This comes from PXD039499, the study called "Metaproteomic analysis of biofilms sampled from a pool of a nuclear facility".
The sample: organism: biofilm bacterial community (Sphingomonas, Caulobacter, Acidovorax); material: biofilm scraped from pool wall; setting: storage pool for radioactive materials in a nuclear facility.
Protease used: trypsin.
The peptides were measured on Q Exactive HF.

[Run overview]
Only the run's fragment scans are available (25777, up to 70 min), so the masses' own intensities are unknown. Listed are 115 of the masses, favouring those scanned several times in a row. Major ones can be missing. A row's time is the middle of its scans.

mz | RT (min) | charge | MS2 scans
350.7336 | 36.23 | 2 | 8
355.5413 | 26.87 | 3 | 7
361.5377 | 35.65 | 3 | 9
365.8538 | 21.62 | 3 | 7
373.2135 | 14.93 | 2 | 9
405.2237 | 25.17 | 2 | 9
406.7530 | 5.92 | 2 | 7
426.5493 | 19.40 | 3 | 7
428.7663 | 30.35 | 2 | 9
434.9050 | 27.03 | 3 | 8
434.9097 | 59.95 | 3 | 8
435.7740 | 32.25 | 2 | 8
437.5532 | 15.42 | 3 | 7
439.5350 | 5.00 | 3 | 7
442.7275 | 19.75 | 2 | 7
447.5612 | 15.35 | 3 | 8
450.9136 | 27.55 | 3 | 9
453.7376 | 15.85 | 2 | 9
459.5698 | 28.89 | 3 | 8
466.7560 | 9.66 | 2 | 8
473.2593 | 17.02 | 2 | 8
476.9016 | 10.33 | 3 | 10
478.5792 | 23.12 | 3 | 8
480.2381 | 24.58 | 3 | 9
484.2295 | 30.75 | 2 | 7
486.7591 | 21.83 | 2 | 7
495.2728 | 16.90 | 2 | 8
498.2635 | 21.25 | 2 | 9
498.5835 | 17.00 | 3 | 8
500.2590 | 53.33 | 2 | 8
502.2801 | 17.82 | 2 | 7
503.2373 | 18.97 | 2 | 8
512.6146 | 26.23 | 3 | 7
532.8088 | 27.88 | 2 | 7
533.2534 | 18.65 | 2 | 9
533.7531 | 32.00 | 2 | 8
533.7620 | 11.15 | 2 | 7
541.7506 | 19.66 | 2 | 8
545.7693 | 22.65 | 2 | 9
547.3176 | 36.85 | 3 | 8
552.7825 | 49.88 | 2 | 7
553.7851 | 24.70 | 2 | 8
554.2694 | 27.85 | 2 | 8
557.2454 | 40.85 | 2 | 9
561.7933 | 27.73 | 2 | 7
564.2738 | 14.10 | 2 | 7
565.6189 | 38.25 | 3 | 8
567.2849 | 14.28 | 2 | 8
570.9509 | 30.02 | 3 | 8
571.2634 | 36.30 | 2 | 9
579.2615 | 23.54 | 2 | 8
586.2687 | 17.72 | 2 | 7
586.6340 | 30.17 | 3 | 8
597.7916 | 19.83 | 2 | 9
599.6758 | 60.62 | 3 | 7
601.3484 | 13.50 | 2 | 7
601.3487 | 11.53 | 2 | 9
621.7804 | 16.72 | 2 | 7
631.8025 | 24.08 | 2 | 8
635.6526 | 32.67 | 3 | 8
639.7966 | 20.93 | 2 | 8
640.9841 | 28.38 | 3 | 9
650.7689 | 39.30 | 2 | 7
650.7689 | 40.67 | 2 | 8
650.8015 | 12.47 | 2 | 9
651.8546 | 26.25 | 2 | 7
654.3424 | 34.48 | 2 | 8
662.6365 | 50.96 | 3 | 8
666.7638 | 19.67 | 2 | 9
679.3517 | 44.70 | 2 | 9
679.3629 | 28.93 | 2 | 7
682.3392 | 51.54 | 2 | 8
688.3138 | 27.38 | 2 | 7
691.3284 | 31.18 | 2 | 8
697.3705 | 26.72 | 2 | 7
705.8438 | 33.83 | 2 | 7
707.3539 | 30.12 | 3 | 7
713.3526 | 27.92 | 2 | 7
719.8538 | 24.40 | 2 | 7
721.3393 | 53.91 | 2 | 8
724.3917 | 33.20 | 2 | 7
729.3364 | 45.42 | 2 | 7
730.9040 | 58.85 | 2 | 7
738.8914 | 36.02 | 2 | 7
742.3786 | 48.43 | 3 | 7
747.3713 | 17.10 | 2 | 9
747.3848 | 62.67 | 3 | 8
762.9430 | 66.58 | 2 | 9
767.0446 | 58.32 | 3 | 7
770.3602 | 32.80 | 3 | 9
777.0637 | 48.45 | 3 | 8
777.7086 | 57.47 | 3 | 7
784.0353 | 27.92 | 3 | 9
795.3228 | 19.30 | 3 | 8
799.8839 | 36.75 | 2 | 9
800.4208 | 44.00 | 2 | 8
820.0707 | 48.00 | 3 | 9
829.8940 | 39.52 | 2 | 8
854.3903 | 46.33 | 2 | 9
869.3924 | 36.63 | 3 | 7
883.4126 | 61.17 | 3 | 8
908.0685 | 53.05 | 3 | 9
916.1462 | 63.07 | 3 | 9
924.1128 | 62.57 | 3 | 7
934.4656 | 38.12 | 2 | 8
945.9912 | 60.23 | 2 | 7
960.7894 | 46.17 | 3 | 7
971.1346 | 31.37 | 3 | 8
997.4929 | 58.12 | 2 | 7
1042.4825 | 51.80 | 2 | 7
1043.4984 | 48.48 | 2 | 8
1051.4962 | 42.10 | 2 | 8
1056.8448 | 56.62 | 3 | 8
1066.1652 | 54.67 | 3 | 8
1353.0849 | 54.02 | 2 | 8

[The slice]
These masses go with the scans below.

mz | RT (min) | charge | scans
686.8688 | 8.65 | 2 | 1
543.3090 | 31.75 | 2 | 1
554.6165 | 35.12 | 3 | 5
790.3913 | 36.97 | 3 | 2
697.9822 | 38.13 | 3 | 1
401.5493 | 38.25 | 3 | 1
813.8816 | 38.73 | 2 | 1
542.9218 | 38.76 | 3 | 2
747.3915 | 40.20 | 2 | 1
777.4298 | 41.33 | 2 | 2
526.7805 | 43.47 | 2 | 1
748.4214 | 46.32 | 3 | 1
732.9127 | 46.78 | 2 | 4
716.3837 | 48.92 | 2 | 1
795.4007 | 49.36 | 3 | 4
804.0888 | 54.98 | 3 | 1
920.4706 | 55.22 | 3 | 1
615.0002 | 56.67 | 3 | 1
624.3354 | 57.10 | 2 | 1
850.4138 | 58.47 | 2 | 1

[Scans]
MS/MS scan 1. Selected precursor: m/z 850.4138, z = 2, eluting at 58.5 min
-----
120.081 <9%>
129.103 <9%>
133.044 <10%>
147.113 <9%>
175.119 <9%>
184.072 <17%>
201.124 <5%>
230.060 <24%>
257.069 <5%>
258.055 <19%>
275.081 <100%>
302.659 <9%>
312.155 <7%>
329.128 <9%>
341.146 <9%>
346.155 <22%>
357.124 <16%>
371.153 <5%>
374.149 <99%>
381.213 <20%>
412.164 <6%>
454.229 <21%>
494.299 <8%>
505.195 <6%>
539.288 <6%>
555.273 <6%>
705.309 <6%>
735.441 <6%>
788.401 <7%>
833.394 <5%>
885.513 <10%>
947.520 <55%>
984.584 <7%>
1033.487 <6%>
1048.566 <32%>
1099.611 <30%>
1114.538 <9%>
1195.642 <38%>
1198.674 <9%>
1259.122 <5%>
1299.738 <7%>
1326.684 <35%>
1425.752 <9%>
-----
First choice: C[+57.0215]NVMFTPDQLISFK
P(correct): 0.99
Marked peaks: 275.081 (b2); 374.149 (b3); 947.520 (y8); 1195.642 (y10); 1326.684 (y11); 1048.566 (y9); 346.155 (a3); 454.229 (internal-PDQL); 381.213 (y3); 258.055 (b2-NH3); 357.124 (b3-NH3); 133.044 (a1); 120.081 (immonium F); 1425.752 (y12); 341.146 (internal-PDQ); 129.103 (y1-H2O); 147.113 (y1); 494.299 (y4); 735.441 (y6); 505.195 (b4); 201.124 (internal-IS); 257.069 (b2-H2O)

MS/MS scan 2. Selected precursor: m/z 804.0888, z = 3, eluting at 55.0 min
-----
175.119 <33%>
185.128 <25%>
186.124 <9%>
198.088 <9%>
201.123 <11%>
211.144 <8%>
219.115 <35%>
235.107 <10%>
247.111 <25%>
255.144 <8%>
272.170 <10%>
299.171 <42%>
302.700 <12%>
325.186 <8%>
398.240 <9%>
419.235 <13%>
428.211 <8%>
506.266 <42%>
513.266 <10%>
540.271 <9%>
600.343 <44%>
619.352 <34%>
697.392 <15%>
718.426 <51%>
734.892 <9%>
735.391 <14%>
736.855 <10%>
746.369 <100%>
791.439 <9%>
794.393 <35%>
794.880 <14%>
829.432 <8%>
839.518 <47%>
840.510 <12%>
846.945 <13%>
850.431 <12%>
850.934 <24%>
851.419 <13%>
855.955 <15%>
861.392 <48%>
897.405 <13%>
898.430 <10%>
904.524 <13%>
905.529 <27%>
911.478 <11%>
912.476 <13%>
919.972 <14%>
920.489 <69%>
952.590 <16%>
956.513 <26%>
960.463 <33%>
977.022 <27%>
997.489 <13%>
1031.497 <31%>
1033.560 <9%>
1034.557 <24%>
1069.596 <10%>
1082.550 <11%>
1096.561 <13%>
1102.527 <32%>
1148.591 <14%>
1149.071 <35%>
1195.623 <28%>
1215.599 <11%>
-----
First choice: AINVDPTTQGVVIAAVDPSSDAAAK
P(correct): 0.99
Marked peaks: 746.369 (y8); 861.392 (y9); 299.171 (b3); 794.393 (b8-H2O); 960.463 (y10); 1102.527 (y12); 1031.497 (y11); 1195.623 (b12); 185.128 (b2); 1096.561 (b11); 997.489 (b10); 850.431 (y18(2+)); 1215.599 (y13); 201.123 (y2-NH3); 513.266 (b5); 398.240 (b4); 428.211 (internal-PTTQ)

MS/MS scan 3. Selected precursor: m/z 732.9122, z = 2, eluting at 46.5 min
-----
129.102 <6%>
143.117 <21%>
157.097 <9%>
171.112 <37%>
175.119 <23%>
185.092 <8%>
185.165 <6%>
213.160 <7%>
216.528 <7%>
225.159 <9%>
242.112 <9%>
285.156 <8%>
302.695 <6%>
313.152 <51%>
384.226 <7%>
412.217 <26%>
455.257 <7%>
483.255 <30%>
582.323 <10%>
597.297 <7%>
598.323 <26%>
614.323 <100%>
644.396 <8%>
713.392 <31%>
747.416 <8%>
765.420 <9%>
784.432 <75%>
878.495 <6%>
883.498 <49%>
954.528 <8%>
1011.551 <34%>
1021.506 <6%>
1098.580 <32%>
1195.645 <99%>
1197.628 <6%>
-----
First choice: no confident match

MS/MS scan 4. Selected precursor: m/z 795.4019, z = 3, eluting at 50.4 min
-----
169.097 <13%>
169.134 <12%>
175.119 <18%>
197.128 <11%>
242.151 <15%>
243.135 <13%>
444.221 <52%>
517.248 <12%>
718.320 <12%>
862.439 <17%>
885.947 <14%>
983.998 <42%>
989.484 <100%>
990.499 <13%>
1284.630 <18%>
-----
First choice: APFTPVAGSSALGLDHGYVVPGDR with an M+1 precursor
P(correct): 0.90
Marked peaks: 444.221 (y4); 983.998 (y20(2+)); 175.119 (y1); 1284.630 (y12); 862.439 (y8); 242.151 (internal-ALG); 885.947 (y18(2+)); 169.097 (b2); 169.134 (internal-PV-CO); 197.128 (internal-PV)

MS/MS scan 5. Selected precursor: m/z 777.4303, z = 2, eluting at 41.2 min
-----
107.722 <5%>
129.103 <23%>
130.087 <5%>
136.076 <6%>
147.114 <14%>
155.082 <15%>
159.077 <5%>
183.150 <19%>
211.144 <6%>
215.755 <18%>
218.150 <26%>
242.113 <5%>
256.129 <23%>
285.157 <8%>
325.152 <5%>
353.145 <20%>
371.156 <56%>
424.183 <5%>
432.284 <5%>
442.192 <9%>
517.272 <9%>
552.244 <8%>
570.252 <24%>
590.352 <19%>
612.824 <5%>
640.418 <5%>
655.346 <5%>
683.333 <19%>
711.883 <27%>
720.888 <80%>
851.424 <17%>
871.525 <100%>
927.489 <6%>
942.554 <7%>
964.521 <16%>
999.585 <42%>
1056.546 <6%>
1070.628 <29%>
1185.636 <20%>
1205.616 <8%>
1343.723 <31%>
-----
First choice: IPGTDAGAPAISATIAK
P(correct): 0.99
Marked peaks: 871.525 (y9); 720.888 (y16(2+)); 371.156 (internal-PGTD); 999.585 (y11); 1343.723 (y15); 1070.628 (y12); 711.883 (y16-H2O(2+)); 218.150 (y2); 129.103 (y1-H2O); 256.129 (internal-PGT); 1185.636 (y13); 590.352 (y6); 183.150 (a2); 683.333 (b8); 851.424 (b10); 964.521 (b11); 155.082 (internal-PG); 147.114 (y1); 442.192 (internal-PGTDA); 1205.616 (b14-H2O); 942.554 (y10); 211.144 (b2); 655.346 (a8); 432.284 (y4); 130.087 (y1-NH3); 159.077 (internal-GT)

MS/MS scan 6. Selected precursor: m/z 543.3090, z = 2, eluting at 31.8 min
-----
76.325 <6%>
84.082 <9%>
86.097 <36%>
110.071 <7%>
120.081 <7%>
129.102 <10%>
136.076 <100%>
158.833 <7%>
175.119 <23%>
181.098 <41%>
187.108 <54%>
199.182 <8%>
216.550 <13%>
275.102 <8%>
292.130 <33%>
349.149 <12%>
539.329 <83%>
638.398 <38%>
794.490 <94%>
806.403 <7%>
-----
First choice: YQGVVPPVAR
P(correct): 0.99
Marked peaks: 136.076 (immonium Y); 794.490 (y8); 539.329 (y5); 638.398 (y6); 292.130 (b2); 175.119 (y1); 349.149 (b3); 275.102 (b2-NH3)

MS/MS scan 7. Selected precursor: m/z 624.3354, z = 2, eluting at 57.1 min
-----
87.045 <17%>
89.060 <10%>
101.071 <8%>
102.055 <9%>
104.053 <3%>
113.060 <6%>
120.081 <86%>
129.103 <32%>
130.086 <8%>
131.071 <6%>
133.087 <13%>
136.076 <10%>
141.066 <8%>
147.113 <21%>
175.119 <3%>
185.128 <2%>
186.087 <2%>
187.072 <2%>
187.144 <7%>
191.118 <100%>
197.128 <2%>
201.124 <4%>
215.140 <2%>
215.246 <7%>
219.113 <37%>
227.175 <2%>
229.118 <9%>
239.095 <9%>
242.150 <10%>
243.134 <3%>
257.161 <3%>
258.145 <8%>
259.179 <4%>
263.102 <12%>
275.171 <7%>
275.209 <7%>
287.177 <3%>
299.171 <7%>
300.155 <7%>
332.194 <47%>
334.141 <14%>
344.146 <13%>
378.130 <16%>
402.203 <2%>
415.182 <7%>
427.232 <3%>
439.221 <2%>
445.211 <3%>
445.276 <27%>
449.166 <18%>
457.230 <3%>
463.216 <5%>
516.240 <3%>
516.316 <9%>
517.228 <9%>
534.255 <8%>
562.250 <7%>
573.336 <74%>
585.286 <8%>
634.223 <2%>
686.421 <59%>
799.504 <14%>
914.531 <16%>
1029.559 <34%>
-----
First choice: AFDDLLGAIGQK
P(correct): 0.99
Marked peaks: 191.118 (a2); 120.081 (immonium F); 573.336 (y6); 686.421 (y7); 332.194 (y3); 219.113 (b2); 1029.559 (y10); 129.103 (y1-H2O); 445.276 (y4); 147.113 (y1); 449.166 (b4); 914.531 (y9); 378.130 (internal-FDD); 334.141 (b3); 799.504 (y8); 344.146 (internal-DDL); 263.102 (internal-FD); 242.150 (internal-LGA); 229.118 (internal-DL); 516.316 (y5); 534.255 (a5); 258.145 (y2-NH3); 130.086 (y1-NH3); 101.071 (immonium Q); 275.171 (y2); 299.171 (internal-IGQ); 562.250 (b5); 201.124 (internal-DL-CO); 287.177 (y6(2+)); 257.161 (y2-H2O); 457.230 (internal-DDLL); 227.175 (internal-LL); 185.128 (internal-AI); 186.087 (internal-GQ)

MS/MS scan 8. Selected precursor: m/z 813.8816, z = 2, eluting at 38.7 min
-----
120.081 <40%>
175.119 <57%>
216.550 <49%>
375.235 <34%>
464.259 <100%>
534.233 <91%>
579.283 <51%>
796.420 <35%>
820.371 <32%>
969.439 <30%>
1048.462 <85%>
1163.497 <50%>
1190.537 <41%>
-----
First choice: FRDDQSALDDAFAR
P(correct): 0.90
Marked peaks: 464.259 (y4); 534.233 (b4); 1048.462 (b9); 175.119 (y1); 579.283 (y5); 1163.497 (b10); 1190.537 (y11-H2O); 120.081 (immonium F); 820.371 (b7)

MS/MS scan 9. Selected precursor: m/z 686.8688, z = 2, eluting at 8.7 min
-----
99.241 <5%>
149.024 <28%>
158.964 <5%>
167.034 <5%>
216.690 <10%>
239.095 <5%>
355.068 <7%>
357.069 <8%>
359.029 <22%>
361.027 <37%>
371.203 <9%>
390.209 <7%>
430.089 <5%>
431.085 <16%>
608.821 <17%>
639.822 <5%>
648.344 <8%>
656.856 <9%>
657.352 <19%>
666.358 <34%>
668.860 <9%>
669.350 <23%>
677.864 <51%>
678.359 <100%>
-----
First choice: no confident match

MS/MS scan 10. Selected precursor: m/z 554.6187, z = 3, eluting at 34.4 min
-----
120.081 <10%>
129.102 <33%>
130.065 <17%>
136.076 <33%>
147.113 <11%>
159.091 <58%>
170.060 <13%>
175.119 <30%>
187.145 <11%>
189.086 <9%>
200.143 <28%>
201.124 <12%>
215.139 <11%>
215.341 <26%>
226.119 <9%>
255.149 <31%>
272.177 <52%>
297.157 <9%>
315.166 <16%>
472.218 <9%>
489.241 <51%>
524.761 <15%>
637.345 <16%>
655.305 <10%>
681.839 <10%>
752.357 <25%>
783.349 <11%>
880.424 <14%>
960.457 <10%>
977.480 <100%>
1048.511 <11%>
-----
First choice: WLNSLAPQDGNYKR
P(correct): 0.99
Marked peaks: 977.480 (y8); 159.091 (immonium W); 272.177 (a2); 489.241 (y8(2+)); 136.076 (immonium Y); 175.119 (y1); 752.357 (y6); 315.166 (internal-LNS); 637.345 (y5); 524.761 (y9(2+)); 880.424 (y7); 201.124 (internal-SL); 1048.511 (y9); 960.457 (y8-NH3); 681.839 (y12(2+)); 226.119 (internal-PQ); 297.157 (internal-APQ)

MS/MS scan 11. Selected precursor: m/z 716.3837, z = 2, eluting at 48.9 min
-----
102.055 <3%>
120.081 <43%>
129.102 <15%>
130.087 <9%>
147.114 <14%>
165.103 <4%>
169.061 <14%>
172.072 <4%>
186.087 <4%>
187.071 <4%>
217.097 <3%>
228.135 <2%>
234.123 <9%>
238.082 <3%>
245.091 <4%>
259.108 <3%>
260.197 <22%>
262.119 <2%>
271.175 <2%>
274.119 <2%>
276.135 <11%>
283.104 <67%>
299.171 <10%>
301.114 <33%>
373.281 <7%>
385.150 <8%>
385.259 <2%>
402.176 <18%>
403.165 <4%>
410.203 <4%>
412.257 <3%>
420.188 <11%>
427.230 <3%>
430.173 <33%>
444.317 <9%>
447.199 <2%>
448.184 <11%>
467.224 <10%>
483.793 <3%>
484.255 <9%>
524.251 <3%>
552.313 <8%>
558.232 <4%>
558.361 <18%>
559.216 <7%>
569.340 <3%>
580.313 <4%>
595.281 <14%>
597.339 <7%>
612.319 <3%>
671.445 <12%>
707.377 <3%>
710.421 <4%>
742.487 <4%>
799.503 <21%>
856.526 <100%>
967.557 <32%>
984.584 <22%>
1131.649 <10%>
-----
First choice: EGNFQGGAINAILK
P(correct): 0.99
Marked peaks: 856.526 (y9); 283.104 (b3-H2O); 120.081 (immonium F); 301.114 (b3); 430.173 (b4-H2O); 967.557 (y10-NH3); 260.197 (y2); 984.584 (y10); 799.503 (y8); 558.361 (y5); 129.102 (y1-H2O); 169.061 (b2-H2O); 147.114 (y1); 671.445 (y6); 448.184 (b4); 276.135 (internal-FQ); 420.188 (a4); 299.171 (internal-AIN); 1131.649 (y11); 234.123 (internal-NF-CO); 444.317 (y4); 130.087 (y1-NH3); 559.216 (b5-NH3); 373.281 (y3); 186.087 (internal-QG); 172.072 (internal-GN); 742.487 (y7); 187.071 (b2); 558.232 (b5-H2O); 102.055 (a1); 707.377 (p-H2O(2+)); 412.257 (internal-INAI); 447.199 (internal-GNFQ); 228.135 (internal-IN); 262.119 (internal-NF)

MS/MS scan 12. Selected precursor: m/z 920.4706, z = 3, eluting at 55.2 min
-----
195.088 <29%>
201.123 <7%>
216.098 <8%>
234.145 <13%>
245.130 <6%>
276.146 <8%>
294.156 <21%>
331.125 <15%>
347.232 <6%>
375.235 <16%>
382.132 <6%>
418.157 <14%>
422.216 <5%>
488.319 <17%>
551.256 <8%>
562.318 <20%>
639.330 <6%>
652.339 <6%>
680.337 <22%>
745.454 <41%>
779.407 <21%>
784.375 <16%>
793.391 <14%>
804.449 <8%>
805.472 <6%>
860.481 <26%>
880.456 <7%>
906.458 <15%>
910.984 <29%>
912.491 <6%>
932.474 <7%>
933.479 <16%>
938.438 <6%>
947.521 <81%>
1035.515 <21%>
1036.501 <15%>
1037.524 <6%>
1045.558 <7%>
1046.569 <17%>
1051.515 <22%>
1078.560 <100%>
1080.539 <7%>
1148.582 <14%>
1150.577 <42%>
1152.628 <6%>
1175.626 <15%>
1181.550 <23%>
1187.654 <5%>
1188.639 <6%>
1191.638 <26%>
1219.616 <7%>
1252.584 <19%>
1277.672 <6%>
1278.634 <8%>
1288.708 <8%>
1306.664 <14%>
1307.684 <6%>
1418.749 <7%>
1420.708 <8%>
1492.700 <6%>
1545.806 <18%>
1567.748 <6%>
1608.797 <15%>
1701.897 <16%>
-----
First choice: IGADSHVVTGNVSTNDIMSDGSILSLR with an M+1 precursor
P(correct): 0.90
Marked peaks: 1078.560 (y10); 947.521 (y9); 1150.577 (b12); 745.454 (y7); 860.481 (y8); 1191.638 (y11); 1051.515 (b11); 680.337 (b7); 779.407 (b8); 488.319 (y4); 784.375 (b16(2+)); 375.235 (y3); 331.125 (internal-TND); 1608.797 (y15); 418.157 (internal-STND); 1306.664 (y12); 216.098 (internal-TN); 1420.708 (y13); 1080.539 (y21-H2O(2+)); 201.123 (internal-VT); 1219.616 (b13-H2O); 880.456 (b9); 245.130 (internal-IM); 652.339 (a7); 1567.748 (b16)

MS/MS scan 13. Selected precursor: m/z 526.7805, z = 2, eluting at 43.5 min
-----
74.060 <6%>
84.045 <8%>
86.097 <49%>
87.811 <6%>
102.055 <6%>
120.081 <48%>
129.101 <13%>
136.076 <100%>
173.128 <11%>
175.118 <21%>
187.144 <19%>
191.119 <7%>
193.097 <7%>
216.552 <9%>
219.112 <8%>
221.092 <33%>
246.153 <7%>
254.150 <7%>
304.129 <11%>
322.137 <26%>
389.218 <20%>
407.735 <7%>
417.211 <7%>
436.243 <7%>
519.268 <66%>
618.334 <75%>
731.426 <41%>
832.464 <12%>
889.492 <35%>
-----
First choice: YGTLVSWAR
P(correct): 0.99
Marked peaks: 136.076 (immonium Y); 618.334 (y5); 519.268 (y4); 86.097 (immonium L/I); 731.426 (y6); 889.492 (y8); 221.092 (b2); 322.137 (b3); 175.118 (y1); 832.464 (y7); 304.129 (b3-H2O); 407.735 (y7-H2O(2+)); 246.153 (y2); 193.097 (a2); 436.243 (y8-H2O(2+)); 417.211 (b4-H2O); 74.060 (immonium T)

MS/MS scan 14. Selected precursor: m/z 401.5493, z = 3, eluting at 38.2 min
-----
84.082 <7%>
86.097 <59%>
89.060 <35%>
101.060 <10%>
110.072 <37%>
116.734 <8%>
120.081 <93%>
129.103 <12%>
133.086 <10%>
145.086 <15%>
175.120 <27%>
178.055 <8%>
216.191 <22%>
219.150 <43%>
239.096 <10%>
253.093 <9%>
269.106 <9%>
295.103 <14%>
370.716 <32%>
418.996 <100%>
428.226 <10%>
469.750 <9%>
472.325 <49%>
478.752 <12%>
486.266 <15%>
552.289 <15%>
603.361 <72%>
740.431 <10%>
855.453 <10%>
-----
First choice: VFTDHMALIR
P(correct): 0.99
Marked peaks: 120.081 (immonium F); 603.361 (y5); 86.097 (immonium L/I); 472.325 (y4); 219.150 (a2); 110.072 (immonium H); 370.716 (y6(2+)); 175.120 (y1); 552.289 (y9(2+)); 478.752 (y8(2+)); 740.431 (y6); 428.226 (y7(2+)); 855.453 (y7); 269.106 (internal-HM); 253.093 (internal-DH); 469.750 (y8-H2O(2+))

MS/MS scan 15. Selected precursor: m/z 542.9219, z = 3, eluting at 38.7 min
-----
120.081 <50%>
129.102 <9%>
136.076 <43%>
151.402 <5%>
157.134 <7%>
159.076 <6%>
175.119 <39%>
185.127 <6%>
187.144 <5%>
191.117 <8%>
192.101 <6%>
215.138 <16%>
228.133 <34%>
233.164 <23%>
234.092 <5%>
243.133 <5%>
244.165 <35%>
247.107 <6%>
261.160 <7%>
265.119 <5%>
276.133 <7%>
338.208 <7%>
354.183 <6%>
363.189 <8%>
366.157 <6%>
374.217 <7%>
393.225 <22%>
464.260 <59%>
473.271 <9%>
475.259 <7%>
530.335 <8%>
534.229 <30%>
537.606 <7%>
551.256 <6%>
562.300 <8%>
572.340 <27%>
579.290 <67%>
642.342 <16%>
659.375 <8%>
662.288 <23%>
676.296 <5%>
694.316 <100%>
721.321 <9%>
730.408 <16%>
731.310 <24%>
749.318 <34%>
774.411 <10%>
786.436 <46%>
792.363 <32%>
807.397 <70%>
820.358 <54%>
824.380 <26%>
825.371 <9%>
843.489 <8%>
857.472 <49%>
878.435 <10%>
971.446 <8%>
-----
Same neutral mass as scan 8, in a different charge state and at about the same time. Shared peaks include scan 8's b4, b7, y1, y4 and y5.
First choice: FRDDQSALDDAFAR
P(correct): 0.99
Marked peaks: 694.316 (y6); 807.397 (y7); 579.290 (y5); 464.260 (y4); 820.358 (b7); 120.081 (immonium F); 175.119 (y1); 749.318 (b6); 792.363 (a7); 534.229 (b4); 731.310 (b6-H2O); 662.288 (b5); 393.225 (y3); 878.435 (y8); 721.321 (a6); 157.134 (internal-AL-CO); 159.076 (internal-SA); 185.127 (internal-AL); 366.157 (b6-H2O(2+)); 676.296 (y6-H2O)
Likely also present: GGIADVVSAAPK (2+), giving 228.133 (b3); 244.165 (y2); 473.271 (y5); 572.340 (y6); 786.436 (y8); 857.472 (y9)

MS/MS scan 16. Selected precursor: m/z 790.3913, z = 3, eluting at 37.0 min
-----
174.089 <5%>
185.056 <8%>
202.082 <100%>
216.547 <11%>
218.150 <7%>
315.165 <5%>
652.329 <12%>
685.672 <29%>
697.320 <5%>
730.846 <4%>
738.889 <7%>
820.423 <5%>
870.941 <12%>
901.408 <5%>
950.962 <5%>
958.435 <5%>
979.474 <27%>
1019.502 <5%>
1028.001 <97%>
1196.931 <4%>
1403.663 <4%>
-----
First choice: NSIPGGPSGEDHLYFTPRPATR
P(correct): 0.60
Other candidates: another sequence or form (prob. 0.40)
Marked peaks: 202.082 (b2); 1028.001 (y19(2+)); 685.672 (y19(3+)); 979.474 (y18(2+)); 185.056 (b2-NH3); 950.962 (y17(2+)); 315.165 (b3); 174.089 (a2)

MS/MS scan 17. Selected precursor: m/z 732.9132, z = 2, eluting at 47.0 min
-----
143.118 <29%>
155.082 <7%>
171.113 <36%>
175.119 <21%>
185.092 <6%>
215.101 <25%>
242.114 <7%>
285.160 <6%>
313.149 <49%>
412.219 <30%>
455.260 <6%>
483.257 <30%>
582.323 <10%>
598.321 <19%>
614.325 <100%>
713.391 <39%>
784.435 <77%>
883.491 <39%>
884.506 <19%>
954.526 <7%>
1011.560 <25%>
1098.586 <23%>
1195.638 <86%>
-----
First choice: unknown

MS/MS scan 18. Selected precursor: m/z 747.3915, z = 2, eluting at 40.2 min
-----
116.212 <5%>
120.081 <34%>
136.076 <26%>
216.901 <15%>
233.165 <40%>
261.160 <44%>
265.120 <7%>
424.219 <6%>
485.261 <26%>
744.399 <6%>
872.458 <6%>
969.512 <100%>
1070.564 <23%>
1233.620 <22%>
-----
First choice: FLYTPQGQEIAAR
P(correct): 0.90
Marked peaks: 969.512 (y9); 261.160 (b2); 233.165 (a2); 120.081 (immonium F); 485.261 (y9(2+)); 136.076 (immonium Y); 1070.564 (y10); 1233.620 (y11); 265.120 (internal-YT); 744.399 (y7); 872.458 (y8); 424.219 (b3)

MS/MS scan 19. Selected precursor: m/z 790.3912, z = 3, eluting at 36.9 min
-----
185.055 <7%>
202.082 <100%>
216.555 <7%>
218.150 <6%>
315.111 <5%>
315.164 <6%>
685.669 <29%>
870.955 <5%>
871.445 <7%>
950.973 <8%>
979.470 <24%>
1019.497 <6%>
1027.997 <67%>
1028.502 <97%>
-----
First choice: NSIPGGPSGEDHLYFTPRPATR
P(correct): 0.60
Other candidates: another sequence or form (prob. 0.40)
Marked peaks: 202.082 (b2); 1028.502 (y19(2+) 13C); 1027.997 (y19(2+)); 685.669 (y19(3+)); 979.470 (y18(2+)); 950.973 (y17(2+)); 185.055 (b2-NH3); 315.164 (b3); 1019.497 (y19-NH3(2+))

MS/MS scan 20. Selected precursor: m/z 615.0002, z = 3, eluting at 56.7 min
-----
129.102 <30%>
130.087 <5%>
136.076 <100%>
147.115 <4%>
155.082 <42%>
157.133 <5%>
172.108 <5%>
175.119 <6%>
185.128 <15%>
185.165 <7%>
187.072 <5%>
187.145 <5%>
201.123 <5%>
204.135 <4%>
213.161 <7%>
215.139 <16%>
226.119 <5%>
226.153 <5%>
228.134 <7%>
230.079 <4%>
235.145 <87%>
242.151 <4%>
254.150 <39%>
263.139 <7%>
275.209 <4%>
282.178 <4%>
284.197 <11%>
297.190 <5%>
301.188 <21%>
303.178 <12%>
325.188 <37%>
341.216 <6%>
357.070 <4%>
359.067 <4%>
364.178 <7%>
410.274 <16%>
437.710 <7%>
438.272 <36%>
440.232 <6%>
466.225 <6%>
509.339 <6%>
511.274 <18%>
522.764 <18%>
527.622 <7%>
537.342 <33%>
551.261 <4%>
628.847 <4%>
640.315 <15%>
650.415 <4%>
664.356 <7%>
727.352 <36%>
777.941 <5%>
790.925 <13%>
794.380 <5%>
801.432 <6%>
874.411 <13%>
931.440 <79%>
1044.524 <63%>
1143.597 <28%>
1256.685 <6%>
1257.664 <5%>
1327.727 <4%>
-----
First choice: YVPGVALVLGFSEAHQR
P(correct): 0.99
Marked peaks: 136.076 (immonium Y); 235.145 (a2); 931.440 (y8); 1044.524 (y9); 155.082 (internal-PG); 254.150 (internal-VPG); 325.188 (internal-PGVA); 438.272 (internal-PGVAL); 727.352 (y6); 537.342 (internal-PGVALV); 1143.597 (y10); 511.274 (y4); 522.764 (y9(2+)); 640.315 (y5); 185.128 (internal-AL); 874.411 (y7); 790.925 (y15(2+)); 303.178 (y2); 284.197 (internal-VAL); 527.622 (y15(3+)); 263.139 (b2); 185.165 (internal-LV-CO); 664.356 (y12(2+)); 228.134 (internal-GVA); 364.178 (y6(2+)); 213.161 (internal-LV); 437.710 (y7(2+)); 440.232 (y3); 175.119 (y1); 466.225 (y8(2+)); 341.216 (internal-GVAL); 1256.685 (y11); 157.133 (internal-AL-CO); 628.847 (y11(2+)); 1327.727 (y12)

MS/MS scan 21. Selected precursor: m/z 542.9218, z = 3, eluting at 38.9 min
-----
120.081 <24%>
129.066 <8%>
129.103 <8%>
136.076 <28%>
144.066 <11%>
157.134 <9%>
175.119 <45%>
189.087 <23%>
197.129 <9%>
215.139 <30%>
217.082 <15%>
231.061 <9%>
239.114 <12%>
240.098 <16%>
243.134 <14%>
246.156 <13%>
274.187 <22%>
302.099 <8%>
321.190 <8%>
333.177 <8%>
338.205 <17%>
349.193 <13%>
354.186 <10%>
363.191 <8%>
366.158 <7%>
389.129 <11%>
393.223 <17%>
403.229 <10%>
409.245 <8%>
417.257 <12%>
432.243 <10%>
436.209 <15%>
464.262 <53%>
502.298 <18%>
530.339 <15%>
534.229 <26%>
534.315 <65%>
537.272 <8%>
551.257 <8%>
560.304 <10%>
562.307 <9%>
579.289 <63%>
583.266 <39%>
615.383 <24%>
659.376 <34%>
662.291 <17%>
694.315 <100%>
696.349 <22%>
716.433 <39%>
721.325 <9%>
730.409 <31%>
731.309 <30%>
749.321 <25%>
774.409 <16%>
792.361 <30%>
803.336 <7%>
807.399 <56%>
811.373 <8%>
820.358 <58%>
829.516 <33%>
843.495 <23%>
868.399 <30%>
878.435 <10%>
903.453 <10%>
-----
Same precursor as scan 15 and at about the same time. The peaks in common include that scan's b7, y1, y3, y4, y5, y6, y7 and y8.
First choice: FRDDQSALDDAFAR
P(correct): 0.99
Marked peaks: 694.315 (y6); 579.289 (y5); 820.358 (b7); 807.399 (y7); 464.262 (y4); 175.119 (y1); 792.361 (a7); 731.309 (b6-H2O); 534.229 (b4); 749.321 (b6); 120.081 (immonium F); 393.223 (y3); 662.291 (b5); 246.156 (y2); 878.435 (y8); 721.325 (a6); 302.099 (internal-DDA); 366.158 (b6-H2O(2+)); 803.336 (b7-NH3)
Likely also present: DTGDIFC[+57.0215]TR (2+), giving 217.082 (b2); 389.129 (b4); 583.266 (y4); 696.349 (y5); 811.373 (y6); 868.399 (y7)

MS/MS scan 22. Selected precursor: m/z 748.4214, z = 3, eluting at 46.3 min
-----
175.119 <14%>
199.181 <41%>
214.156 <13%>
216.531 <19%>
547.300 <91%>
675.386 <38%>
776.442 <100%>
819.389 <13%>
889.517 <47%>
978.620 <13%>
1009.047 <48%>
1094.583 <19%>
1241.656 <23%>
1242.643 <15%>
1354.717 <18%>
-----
First choice: LLTGERPEPTFLITKPFQR
P(correct): 0.90
Marked peaks: 776.442 (y6); 547.300 (y4); 1009.047 (y17(2+)); 889.517 (y7); 199.181 (a2); 675.386 (y5); 1241.656 (b11); 1094.583 (b10); 175.119 (y1)

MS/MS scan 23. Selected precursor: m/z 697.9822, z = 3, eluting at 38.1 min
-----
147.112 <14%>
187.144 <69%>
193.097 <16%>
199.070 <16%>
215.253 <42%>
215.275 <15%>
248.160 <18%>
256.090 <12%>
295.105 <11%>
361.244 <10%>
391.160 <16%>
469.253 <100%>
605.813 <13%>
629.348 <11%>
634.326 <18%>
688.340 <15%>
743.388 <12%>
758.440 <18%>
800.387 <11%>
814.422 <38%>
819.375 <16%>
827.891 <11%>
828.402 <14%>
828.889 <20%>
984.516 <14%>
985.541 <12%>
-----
First choice: ESGYGSEDGPEGIANHMITK
P(correct): 0.99
Marked peaks: 814.422 (y7); 248.160 (y2); 634.326 (y12(2+)); 819.375 (y16-H2O(2+)); 199.070 (b2-H2O); 147.112 (y1); 984.516 (y9); 605.813 (y11(2+)); 256.090 (b3-H2O); 743.388 (y6); 629.348 (y5); 361.244 (y3)

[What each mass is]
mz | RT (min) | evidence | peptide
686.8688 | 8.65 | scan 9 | no label
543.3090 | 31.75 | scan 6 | YQGVVPPVAR
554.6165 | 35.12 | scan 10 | WLNSLAPQDGNYKR
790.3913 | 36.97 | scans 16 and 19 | NSIPGGPSGEDHLYFTPRPATR (uncertain)
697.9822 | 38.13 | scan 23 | ESGYGSEDGPEGIANHMITK
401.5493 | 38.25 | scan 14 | VFTDHMALIR
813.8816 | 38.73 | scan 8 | FRDDQSALDDAFAR
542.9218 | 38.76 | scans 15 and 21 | FRDDQSALDDAFAR
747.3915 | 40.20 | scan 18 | FLYTPQGQEIAAR
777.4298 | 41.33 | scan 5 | IPGTDAGAPAISATIAK
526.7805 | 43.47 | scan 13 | YGTLVSWAR
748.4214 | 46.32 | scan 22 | LLTGERPEPTFLITKPFQR
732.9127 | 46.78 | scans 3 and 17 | no label
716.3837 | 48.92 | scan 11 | EGNFQGGAINAILK
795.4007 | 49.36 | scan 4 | APFTPVAGSSALGLDHGYVVPGDR with an M+1 precursor
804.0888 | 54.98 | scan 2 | AINVDPTTQGVVIAAVDPSSDAAAK
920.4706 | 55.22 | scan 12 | IGADSHVVTGNVSTNDIMSDGSILSLR with an M+1 precursor
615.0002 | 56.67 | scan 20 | YVPGVALVLGFSEAHQR
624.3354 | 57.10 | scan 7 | AFDDLLGAIGQK
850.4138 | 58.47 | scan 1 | C[+57.0215]NVMFTPDQLISFK